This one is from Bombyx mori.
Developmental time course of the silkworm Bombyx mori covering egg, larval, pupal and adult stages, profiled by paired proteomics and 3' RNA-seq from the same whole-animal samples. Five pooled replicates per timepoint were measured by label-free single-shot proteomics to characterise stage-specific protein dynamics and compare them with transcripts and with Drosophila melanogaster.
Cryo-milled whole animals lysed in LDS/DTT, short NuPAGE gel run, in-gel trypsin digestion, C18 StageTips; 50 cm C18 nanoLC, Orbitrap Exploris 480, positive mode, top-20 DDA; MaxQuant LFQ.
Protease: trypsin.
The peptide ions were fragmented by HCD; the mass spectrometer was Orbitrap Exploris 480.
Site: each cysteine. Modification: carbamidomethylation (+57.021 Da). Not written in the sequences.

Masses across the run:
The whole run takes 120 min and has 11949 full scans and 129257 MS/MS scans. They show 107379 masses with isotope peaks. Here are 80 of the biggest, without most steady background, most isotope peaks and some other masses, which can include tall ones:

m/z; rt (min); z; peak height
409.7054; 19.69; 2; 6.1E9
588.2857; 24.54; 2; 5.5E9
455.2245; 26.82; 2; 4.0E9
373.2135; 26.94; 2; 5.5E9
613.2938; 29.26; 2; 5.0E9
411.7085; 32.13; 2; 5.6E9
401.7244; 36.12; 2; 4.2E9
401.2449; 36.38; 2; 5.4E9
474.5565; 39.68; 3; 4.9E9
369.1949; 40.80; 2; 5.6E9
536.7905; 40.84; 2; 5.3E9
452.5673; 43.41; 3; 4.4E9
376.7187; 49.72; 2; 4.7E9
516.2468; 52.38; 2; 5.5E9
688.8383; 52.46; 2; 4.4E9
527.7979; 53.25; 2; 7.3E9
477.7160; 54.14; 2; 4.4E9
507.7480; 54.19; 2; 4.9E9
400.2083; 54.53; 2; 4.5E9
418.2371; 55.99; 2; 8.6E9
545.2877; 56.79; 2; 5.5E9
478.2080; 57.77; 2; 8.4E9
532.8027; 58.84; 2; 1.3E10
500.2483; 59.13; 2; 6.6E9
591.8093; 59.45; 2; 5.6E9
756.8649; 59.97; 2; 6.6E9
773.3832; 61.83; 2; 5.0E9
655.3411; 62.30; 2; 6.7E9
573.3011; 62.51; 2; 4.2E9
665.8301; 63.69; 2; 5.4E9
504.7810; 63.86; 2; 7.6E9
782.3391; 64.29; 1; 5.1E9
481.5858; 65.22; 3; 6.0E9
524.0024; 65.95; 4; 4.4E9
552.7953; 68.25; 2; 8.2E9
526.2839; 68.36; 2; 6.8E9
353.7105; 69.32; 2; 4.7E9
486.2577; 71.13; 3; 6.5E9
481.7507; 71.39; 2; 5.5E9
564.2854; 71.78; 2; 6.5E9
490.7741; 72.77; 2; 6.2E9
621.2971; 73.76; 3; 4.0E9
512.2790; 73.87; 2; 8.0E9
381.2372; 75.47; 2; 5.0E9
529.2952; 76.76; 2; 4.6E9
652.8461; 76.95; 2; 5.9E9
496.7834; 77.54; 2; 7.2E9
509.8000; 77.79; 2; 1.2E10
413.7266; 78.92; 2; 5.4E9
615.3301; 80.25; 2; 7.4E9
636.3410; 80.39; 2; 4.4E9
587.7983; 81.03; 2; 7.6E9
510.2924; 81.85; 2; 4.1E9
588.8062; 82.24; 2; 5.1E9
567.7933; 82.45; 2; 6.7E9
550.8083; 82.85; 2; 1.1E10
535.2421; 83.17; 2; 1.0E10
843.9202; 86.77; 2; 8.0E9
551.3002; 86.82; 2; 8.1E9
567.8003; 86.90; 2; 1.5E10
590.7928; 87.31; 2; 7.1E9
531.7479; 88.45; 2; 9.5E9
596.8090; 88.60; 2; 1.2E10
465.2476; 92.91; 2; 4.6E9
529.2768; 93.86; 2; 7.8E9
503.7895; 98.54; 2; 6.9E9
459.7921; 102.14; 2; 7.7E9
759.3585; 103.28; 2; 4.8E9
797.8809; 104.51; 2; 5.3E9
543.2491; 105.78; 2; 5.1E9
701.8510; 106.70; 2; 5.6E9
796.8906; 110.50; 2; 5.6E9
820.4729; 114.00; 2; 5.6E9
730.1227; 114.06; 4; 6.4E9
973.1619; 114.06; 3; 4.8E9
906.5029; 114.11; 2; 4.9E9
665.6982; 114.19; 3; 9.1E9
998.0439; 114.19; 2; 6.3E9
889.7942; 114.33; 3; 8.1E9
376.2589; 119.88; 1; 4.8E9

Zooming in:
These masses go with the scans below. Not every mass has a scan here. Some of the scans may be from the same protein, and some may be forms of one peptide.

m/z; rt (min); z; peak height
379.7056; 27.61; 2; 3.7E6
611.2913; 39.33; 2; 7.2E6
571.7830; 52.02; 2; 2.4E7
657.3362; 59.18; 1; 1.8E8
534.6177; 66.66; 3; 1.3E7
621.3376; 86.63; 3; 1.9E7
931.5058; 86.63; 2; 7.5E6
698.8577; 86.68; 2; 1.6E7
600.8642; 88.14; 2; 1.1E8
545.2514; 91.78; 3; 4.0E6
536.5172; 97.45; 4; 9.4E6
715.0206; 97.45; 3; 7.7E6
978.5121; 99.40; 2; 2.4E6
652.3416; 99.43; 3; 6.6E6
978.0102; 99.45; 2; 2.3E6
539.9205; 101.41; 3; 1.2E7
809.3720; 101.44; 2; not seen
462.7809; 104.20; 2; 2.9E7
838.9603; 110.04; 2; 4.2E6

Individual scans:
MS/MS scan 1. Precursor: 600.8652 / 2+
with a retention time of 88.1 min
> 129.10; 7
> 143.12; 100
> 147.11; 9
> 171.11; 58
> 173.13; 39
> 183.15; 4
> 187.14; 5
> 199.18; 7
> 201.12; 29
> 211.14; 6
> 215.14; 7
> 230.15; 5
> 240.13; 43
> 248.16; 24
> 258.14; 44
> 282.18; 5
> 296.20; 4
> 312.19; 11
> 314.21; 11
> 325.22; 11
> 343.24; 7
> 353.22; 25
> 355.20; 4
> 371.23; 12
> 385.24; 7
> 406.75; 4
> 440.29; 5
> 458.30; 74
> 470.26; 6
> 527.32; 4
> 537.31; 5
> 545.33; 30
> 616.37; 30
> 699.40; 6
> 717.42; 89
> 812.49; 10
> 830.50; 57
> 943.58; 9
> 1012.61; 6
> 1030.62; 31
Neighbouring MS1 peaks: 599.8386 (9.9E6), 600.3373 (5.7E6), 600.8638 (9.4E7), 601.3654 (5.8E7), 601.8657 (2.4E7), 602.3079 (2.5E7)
Marked peaks:
129.10 → y1-H2O
143.12 → a2
147.11 → y1
171.11 → b2
173.13 → int(SL-CO)
183.15 → int(PL-CO)
187.14 → int(LT-CO)
201.12 → int(SL)
211.14 → int(PL)
215.14 → int(LT)
230.15 → a3
240.13 → b3-H2O
248.16 → y2
258.14 → b3
296.20 → int(SLL-H2O)
312.19 → int(PLT)
314.21 → int(SLL)
343.24 → y3-H2O
353.22 → b4-H2O
371.23 → b4
406.75 → y8-H2O^2+
440.29 → y4-H2O
458.30 → y4
527.32 → y5-H2O
545.33 → y5
616.37 → y6
699.40 → y7-H2O
717.42 → y7
812.49 → y8-H2O
830.50 → y8
943.58 → y9
1012.61 → y10-H2O
1030.62 → y10
Hits:
1. AVSLLTASPLTK (high, 99%)

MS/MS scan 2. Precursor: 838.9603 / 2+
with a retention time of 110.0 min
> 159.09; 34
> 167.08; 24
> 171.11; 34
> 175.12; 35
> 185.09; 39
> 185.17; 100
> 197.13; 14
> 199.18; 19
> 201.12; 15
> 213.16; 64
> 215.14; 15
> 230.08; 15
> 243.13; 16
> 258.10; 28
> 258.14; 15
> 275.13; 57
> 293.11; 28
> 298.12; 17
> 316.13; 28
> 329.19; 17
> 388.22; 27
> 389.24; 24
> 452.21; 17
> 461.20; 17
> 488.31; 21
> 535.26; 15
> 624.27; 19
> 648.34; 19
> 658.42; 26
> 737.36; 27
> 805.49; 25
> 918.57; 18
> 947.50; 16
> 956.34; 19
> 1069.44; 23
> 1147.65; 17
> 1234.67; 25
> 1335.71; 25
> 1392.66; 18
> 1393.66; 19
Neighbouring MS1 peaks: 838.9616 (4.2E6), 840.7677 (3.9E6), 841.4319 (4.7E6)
Marked peaks:
185.17 → a2
213.16 → b2
258.14 → y2-H2O
389.24 → y3
488.31 → y4
658.42 → y6
805.49 → y7
918.57 → y8
1147.65 → y10
1234.67 → y11
1335.71 → y12
Hits:
1. VLETSNN[+0.9840]LFGLVIEK (medium, 65%)
2. VLETSN[+0.9840]NLFGLVIEK (very low, 35%)
The fragments leave the site open.

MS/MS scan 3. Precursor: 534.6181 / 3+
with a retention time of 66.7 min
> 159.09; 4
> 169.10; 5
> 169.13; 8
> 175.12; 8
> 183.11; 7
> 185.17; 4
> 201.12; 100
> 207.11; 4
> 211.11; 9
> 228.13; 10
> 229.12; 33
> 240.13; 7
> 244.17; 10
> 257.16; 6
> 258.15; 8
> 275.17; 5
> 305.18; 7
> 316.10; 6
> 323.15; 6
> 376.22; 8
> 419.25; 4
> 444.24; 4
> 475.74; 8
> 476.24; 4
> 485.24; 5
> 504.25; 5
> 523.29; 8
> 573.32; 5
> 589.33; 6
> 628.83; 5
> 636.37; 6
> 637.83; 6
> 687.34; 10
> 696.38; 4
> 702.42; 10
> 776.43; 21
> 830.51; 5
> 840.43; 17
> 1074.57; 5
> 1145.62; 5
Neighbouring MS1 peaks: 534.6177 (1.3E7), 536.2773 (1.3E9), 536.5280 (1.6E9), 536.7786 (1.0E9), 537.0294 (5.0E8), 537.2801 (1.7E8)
Marked peaks:
201.12 → a2
211.11 → b2-H2O
229.12 → b2
257.16 → y2-H2O
258.15 → y2-NH3
275.17 → y2
573.32 → y10^2+
589.33 → y5
628.83 → y11-H2O^2+
637.83 → y11^2+
702.42 → y6
830.51 → y7
1074.57 → y9
1145.62 → y10
Hits:
1. DLVEADEKLNSLQK (high, 99%)
Another precursor seems to contribute: VQGM[+15.9949]LFAGTK [z=2] - b2 228.13, y3 305.18, y4 376.22, y5 523.29, y6 636.37, y8 840.43

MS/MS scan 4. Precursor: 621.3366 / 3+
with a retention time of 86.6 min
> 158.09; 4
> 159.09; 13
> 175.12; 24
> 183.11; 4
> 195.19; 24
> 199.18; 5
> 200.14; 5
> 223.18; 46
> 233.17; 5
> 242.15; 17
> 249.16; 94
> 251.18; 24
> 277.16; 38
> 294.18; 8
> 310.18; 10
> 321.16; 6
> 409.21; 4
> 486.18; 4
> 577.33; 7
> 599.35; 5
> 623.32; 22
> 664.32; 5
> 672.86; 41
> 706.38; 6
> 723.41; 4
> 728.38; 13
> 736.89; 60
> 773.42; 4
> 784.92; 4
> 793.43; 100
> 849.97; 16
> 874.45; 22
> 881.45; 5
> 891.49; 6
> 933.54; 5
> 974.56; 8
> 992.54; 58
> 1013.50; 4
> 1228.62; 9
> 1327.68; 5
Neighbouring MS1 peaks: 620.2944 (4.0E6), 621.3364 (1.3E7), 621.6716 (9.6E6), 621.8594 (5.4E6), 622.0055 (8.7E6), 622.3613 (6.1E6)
Marked peaks:
158.09 → y1-NH3
175.12 → y1
242.15 → int(LQ)
249.16 → a2
277.16 → b2
321.16 → y2-NH3
623.32 → y9^2+
672.86 → y10^2+
728.38 → y11-NH3^2+
736.89 → y11^2+
784.92 → y12-NH3^2+
793.43 → y12^2+
849.97 → y13^2+
874.45 → y6
1228.62 → y9-NH3
1327.68 → y10-NH3
Hits:
1. YLLQVTNRPIYYYR (high, 99%)

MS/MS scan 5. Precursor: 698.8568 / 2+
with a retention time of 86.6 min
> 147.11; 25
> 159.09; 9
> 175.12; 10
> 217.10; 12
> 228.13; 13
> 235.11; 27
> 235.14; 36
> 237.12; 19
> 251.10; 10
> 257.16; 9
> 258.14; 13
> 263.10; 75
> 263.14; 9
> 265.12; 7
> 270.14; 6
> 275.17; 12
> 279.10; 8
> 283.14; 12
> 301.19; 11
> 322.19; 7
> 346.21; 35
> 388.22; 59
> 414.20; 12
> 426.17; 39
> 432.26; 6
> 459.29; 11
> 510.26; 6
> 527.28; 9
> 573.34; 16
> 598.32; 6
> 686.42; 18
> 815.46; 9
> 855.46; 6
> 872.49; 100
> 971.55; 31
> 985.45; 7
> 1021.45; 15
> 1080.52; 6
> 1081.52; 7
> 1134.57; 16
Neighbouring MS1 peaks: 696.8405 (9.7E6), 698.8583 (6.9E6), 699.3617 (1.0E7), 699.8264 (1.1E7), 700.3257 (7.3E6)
Marked peaks:
147.11 → y1
228.13 → int(LN)
235.11 → a2
235.14 → int(YV-CO)
251.10 → int(DY-CO)
257.16 → y2-H2O
258.14 → y2-NH3
263.10 → b2
263.14 → int(YV)
275.17 → y2
279.10 → int(DY)
346.21 → y3
414.20 → int(GELN)
426.17 → b3
459.29 → y4
573.34 → y5
686.42 → y6
815.46 → y7
855.46 → y8-NH3
872.49 → y8
971.55 → y9
Hits:
1. FDYVGELNIAQK (high, 99%)

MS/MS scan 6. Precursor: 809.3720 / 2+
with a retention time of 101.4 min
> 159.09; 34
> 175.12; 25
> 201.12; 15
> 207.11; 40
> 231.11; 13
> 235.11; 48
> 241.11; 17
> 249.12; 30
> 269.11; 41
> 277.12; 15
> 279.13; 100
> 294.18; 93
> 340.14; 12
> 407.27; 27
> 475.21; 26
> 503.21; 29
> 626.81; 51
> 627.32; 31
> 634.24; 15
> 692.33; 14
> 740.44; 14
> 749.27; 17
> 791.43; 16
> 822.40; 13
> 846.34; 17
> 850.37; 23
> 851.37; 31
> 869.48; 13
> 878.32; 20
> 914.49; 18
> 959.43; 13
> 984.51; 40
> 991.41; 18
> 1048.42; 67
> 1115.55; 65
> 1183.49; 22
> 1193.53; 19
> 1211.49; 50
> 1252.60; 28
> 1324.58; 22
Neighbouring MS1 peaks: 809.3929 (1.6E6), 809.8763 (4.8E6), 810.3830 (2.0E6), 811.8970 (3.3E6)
Marked peaks:
207.11 → a2
235.11 → b2
241.11 → int(MH-CO)
269.11 → int(MH)
294.18 → y2
340.14 → int(AMH)
407.27 → y3
475.21 → a4
503.21 → b4
626.81 → y10^2+
634.24 → b5
692.33 → y11^2+
749.27 → b6
869.48 → y7
878.32 → b7
984.51 → y8
991.41 → b8
1048.42 → b9
1115.55 → y9
1183.49 → a10
1211.49 → b10
1252.60 → y10
1324.58 → b11
Hits:
1. YAMHMDELGYLFK (fairly high, 90%)

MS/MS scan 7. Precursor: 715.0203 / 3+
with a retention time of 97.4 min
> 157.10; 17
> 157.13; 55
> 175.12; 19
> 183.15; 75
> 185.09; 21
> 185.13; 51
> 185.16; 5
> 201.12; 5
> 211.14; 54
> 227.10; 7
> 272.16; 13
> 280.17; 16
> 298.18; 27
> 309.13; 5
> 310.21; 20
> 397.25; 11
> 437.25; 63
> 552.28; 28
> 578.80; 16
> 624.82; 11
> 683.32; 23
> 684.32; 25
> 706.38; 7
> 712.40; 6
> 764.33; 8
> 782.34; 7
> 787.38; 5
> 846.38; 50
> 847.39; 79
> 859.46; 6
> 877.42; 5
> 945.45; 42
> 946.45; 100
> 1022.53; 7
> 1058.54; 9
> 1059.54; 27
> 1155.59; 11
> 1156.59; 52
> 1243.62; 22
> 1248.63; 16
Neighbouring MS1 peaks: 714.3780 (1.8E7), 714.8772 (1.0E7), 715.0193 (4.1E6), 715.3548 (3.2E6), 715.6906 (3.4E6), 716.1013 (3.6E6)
Marked peaks:
309.13 → b3
624.82 → y10^2+
712.40 → y6
764.33 → b8-H2O
782.34 → b8
859.46 → y7
877.42 → b9-H2O
1022.53 → y8
1248.63 → y10
Hits:
1. GNHTGVESLPEYFHLLSDK (fairly high, 90%)

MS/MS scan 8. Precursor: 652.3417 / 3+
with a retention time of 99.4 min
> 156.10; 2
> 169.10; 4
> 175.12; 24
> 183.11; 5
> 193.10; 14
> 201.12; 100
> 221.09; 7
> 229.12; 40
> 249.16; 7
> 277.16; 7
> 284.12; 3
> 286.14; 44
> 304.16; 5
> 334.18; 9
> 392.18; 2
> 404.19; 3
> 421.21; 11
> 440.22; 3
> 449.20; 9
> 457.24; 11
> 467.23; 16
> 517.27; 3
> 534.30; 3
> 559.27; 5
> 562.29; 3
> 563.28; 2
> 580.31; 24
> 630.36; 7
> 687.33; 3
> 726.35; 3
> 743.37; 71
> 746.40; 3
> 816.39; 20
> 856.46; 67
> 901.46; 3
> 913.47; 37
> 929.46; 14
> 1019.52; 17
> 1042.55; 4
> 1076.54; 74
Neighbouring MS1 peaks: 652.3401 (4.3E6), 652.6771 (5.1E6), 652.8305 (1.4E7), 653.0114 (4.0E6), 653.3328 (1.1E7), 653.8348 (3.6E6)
Marked peaks:
175.12 → y1
457.24 → y8^2+
517.27 → y4
559.27 → b5
630.36 → y5
687.33 → b6
901.46 → a8
913.47 → y8
929.46 → b8
1042.55 → b9
Hits:
1. KSDDLQELIPADLNIDR (high, 99%)
Another precursor seems to contribute: DLGYLYLYER [z=2] - b2 229.12, b3 286.14, y2 304.16, b4 449.20, y3 467.23, b5 562.29, y4 580.31, y5 743.37, y6 856.46, y7 1019.52, y8 1076.54

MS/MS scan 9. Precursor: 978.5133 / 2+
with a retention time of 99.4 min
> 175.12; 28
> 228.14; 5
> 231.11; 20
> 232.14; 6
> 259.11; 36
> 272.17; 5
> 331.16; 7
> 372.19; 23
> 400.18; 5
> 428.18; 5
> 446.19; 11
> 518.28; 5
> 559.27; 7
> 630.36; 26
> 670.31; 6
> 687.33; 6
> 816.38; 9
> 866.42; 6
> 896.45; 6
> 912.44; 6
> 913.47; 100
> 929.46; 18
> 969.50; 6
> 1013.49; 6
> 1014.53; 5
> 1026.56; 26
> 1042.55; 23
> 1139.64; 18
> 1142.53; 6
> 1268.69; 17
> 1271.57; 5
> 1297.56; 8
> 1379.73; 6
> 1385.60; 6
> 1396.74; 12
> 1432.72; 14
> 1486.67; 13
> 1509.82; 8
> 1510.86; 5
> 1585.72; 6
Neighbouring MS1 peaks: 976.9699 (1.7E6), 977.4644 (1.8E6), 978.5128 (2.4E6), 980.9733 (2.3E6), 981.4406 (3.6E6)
Marked peaks:
175.12 → y1
228.14 → int(LN)
331.16 → b3
428.18 → b4-H2O
446.19 → b4
559.27 → b5
630.36 → y5
670.31 → b6-NH3
687.33 → b6
816.38 → b7
896.45 → y8-NH3
913.47 → y8
929.46 → b8
969.50 → p-NH3^2+
1026.56 → y9
1042.55 → b9
1139.64 → y10
1268.69 → y11
1379.73 → y12-NH3
1396.74 → y12
1509.82 → y13
Hits:
1. KSDDLQELIPADLNIDR picked at isotope +1 (high, 99%)

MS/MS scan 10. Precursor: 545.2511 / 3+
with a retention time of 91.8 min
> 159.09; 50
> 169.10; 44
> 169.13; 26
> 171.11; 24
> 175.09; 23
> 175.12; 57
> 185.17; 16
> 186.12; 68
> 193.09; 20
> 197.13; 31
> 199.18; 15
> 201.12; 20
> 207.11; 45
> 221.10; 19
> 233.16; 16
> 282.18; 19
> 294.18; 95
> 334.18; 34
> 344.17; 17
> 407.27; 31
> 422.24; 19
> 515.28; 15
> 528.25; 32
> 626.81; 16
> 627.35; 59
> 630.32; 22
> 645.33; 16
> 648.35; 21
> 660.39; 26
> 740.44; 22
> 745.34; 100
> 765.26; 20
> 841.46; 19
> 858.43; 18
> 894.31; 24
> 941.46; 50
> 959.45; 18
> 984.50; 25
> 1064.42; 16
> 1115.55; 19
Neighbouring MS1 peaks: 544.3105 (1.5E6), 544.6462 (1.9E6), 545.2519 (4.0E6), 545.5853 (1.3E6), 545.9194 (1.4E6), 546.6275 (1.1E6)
Against scan 6, this peptide measures about 16.00 Da heavier. Recurring here: scan 6's y2, y3, y8, y9 and y10^2+. Shifted by that mass: scan 6's b6 to 765.26, b7 to 894.31, b9 to 1064.42.
Marked peaks:
207.11 → a2
294.18 → y2
334.18 → int(LGY)
407.27 → y3
626.81 → y10^2+
627.35 → y5
740.44 → y6
765.26 → b6
894.31 → b7
984.50 → y8
1064.42 → b9
1115.55 → y9
Hits:
1. YAM[+15.9949]HMDELGYLFK (high, 98%)

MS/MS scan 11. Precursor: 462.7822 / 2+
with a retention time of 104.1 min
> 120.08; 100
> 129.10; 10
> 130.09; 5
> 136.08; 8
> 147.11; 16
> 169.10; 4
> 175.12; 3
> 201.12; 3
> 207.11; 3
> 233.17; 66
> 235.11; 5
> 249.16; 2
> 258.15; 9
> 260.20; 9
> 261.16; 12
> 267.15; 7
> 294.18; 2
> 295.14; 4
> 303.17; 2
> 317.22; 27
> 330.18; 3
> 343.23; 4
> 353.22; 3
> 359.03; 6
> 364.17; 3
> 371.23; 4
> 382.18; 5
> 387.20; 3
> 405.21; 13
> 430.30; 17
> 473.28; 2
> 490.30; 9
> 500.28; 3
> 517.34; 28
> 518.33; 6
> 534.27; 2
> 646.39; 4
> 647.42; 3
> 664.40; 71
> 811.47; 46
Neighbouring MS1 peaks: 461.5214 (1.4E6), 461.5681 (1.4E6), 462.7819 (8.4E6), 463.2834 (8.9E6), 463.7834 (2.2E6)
Marked peaks:
120.08 → F immonium
129.10 → y1-H2O
130.09 → y1-NH3
147.11 → y1
201.12 → int(SL)
207.11 → int(FS-CO)
233.17 → a2
235.11 → int(FS)
258.15 → int(SLG)
260.20 → y2
261.16 → b2
267.15 → int(FF-CO)
295.14 → int(FF)
317.22 → y3
364.17 → int(FFS-H2O)
371.23 → int(SLGL)
382.18 → int(FFS)
405.21 → int(FSLG)
430.30 → y4
517.34 → y5
646.39 → y6-H2O
664.40 → y6
811.47 → y7
Hits:
1. IFFSLGLK (high, 99%)

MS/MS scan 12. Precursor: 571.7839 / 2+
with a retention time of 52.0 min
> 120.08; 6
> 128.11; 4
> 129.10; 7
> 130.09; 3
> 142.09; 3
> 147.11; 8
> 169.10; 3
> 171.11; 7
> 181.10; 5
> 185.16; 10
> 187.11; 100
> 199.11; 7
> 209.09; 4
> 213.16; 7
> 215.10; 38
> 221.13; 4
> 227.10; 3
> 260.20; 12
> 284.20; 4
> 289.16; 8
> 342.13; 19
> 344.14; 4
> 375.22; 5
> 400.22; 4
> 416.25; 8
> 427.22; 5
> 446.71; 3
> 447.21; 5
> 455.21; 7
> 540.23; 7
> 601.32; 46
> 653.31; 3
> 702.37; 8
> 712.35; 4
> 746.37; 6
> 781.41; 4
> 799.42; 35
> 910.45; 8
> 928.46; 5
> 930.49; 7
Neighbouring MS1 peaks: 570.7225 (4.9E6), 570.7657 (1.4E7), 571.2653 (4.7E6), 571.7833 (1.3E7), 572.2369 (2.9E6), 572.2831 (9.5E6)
Marked peaks:
129.10 → y1-H2O
130.09 → y1-NH3
147.11 → y1
171.11 → int(PT-CO)
181.10 → int(PT-H2O)
187.11 → a2
199.11 → int(PT)
209.09 → int(EP-H2O)
215.10 → b2
227.10 → int(EP)
260.20 → y2
342.13 → int(PED)
344.14 → b3
375.22 → y3
400.22 → y7^2+
427.22 → int(VEPT)
455.21 → int(PEDI)
540.23 → int(PTPED)
601.32 → y5
653.31 → int(PTPEDI)
702.37 → y6
781.41 → y7-H2O
799.42 → y7
910.45 → y8-H2O
928.46 → y8
Hits:
1. DVEPTPEDIK (high, 99%)

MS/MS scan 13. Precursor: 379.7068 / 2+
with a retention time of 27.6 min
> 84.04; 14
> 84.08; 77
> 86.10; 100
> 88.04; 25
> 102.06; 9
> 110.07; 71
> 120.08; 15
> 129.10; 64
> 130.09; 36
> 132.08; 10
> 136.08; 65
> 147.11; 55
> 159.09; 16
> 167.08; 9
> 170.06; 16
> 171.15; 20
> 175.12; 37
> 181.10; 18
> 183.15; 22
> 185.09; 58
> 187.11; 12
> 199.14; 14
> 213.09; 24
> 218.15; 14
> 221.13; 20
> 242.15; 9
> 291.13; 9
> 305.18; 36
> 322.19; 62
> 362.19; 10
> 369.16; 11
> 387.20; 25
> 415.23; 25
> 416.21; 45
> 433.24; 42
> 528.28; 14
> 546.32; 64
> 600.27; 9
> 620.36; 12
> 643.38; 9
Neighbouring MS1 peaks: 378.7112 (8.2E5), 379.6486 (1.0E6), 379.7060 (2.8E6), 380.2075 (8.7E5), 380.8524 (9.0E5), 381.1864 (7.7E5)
Marked peaks:
84.04 → Q-NH3 immonium
84.08 → K-NH3 immonium
86.10 → L/I immonium
88.04 → a1
129.10 → y1-H2O
130.09 → y1-NH3
147.11 → y1
185.09 → a2
213.09 → b2
218.15 → y2
242.15 → int(LQ)
305.18 → y3
322.19 → y6^2+
415.23 → y4-H2O
416.21 → y4-NH3
433.24 → y4
546.32 → y5
643.38 → y6
Hits:
1. DPLQSAK (high, 99%)

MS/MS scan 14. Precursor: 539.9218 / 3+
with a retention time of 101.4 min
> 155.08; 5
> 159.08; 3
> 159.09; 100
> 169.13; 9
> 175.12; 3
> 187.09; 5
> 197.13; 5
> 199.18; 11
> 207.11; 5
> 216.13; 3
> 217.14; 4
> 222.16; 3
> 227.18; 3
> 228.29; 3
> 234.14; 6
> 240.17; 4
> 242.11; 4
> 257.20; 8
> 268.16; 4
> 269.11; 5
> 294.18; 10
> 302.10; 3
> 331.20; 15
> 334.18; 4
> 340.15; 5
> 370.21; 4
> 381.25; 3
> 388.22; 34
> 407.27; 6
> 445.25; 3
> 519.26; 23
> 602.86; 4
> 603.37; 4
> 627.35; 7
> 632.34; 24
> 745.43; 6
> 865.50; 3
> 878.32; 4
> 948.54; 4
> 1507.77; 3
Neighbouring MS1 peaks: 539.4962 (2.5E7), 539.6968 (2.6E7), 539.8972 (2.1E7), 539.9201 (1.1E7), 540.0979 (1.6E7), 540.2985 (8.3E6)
Same neutral mass as scan 6, at another charge and at about the same time. Recurring here: scan 6's b7, y2 and y3.
Marked peaks:
207.11 → a2
294.18 → y2
407.27 → y3
627.35 → y5
878.32 → b7
Hits:
1. YAMHMDELGYLFK (fairly high, 90%)
Another precursor seems to contribute: KKPVALLM[+15.9949]HGLLGSADDWLLMGPSK [z=5] - y2 234.14, b2 257.20, y3 331.20, y4 388.22, y5 519.26, y6 632.34, y7 745.43

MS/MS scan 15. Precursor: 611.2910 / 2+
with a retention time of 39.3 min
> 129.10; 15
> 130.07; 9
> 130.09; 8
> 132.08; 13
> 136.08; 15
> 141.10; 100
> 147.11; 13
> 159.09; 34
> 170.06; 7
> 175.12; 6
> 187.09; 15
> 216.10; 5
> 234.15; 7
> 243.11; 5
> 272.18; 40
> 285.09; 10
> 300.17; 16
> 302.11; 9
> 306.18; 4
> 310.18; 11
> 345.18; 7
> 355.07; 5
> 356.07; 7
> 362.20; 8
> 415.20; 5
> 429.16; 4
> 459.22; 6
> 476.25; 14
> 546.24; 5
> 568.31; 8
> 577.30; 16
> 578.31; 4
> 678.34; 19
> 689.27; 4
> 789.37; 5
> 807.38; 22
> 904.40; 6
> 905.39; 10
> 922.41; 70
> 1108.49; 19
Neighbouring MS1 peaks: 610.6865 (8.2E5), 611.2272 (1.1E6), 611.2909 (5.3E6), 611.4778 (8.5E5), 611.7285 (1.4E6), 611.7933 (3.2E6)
Marked peaks:
129.10 → y1-H2O
130.09 → y1-NH3
147.11 → y1
159.09 → W immonium
216.10 → int(TN)
234.15 → y2
243.11 → int(NQ)
272.18 → a2
300.17 → b2
345.18 → y3-NH3
362.20 → y3
415.20 → b3
459.22 → y4-NH3
476.25 → y4
546.24 → y9-NH3^2+
577.30 → y5
678.34 → y6
789.37 → y7-H2O
807.38 → y7
904.40 → y8-H2O
905.39 → y8-NH3
922.41 → y8
1108.49 → y9
Hits:
1. IWDETTNQSK (high, 99%)

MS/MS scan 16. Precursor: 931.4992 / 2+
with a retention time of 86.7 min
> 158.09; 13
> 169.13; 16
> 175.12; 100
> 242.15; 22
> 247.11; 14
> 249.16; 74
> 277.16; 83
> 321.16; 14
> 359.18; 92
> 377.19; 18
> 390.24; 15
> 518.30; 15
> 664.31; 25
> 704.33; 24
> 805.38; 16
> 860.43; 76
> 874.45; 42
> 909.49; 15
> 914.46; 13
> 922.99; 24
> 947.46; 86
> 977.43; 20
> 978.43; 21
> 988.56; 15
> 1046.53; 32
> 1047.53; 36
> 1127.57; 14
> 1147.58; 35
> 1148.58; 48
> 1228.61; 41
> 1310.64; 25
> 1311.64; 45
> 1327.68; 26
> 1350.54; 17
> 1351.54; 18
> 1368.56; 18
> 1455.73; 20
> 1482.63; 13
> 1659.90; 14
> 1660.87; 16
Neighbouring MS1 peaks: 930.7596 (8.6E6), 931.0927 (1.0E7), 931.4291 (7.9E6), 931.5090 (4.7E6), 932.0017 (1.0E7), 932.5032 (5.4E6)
Same neutral mass as scan 4, in a different charge state and at about the same time. The peaks in common include that scan's b2, y1 and y6.
Marked peaks:
158.09 → y1-NH3
175.12 → y1
242.15 → int(LQ)
249.16 → a2
277.16 → b2
321.16 → y2-NH3
390.24 → b3
518.30 → b4
664.31 → y4
874.45 → y6
922.99 → p-NH3^2+
988.56 → b8
1127.57 → y8-NH3
1228.61 → y9-NH3
1327.68 → y10-NH3
1455.73 → y11-NH3
Hits:
1. YLLQVTNRPIYYYR (fairly high, 90%)

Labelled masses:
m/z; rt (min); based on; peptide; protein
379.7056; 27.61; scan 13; DPLQSAK; Bmcce-5bl
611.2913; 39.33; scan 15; IWDETTNQSK; Bmcce-5bl
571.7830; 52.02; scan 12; DVEPTPEDIK; Bmcce-5bl
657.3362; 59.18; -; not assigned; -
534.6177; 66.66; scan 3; DLVEADEKLNSLQK; Bmcce-5bl
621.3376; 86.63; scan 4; YLLQVTNRPIYYYR; Bmcce-5bl
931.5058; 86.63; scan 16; YLLQVTNRPIYYYR; Bmcce-5bl
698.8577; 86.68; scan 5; FDYVGELNIAQK; Bmcce-5bl
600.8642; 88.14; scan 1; AVSLLTASPLTK; Bmcce-5bl
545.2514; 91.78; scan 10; YAM[+15.9949]HMDELGYLFK; Bmcce-5bl
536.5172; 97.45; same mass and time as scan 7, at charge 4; GNHTGVESLPEYFHLLSDK; Bmcce-5bl
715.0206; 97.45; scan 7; GNHTGVESLPEYFHLLSDK; Bmcce-5bl
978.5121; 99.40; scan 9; KSDDLQELIPADLNIDR picked at isotope +1; Bmcce-5bl
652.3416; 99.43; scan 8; KSDDLQELIPADLNIDR; Bmcce-5bl
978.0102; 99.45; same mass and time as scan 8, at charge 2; KSDDLQELIPADLNIDR; Bmcce-5bl
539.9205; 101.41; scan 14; YAMHMDELGYLFK; Bmcce-5bl
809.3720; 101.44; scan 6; YAMHMDELGYLFK; Bmcce-5bl
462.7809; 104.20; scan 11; IFFSLGLK; Bmcce-5bl
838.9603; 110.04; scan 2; VLETSNN[+0.9840]LFGLVIEK (site uncertain); Bmcce-5bl

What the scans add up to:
- Scans 1, 2, 3, 4, 5, 6, 7, 8, 9, 10, 11, 12, 13, 14, 15 and 16: 12 peptides of Carboxyl/cholinesterase 5BL (Bmcce-5bl, D2KWC4). These scans cover residues 209-220, 242-248, 275-303, 344-360, 379-397, 409-455, 461-470 and 541-550 of its 756 residues.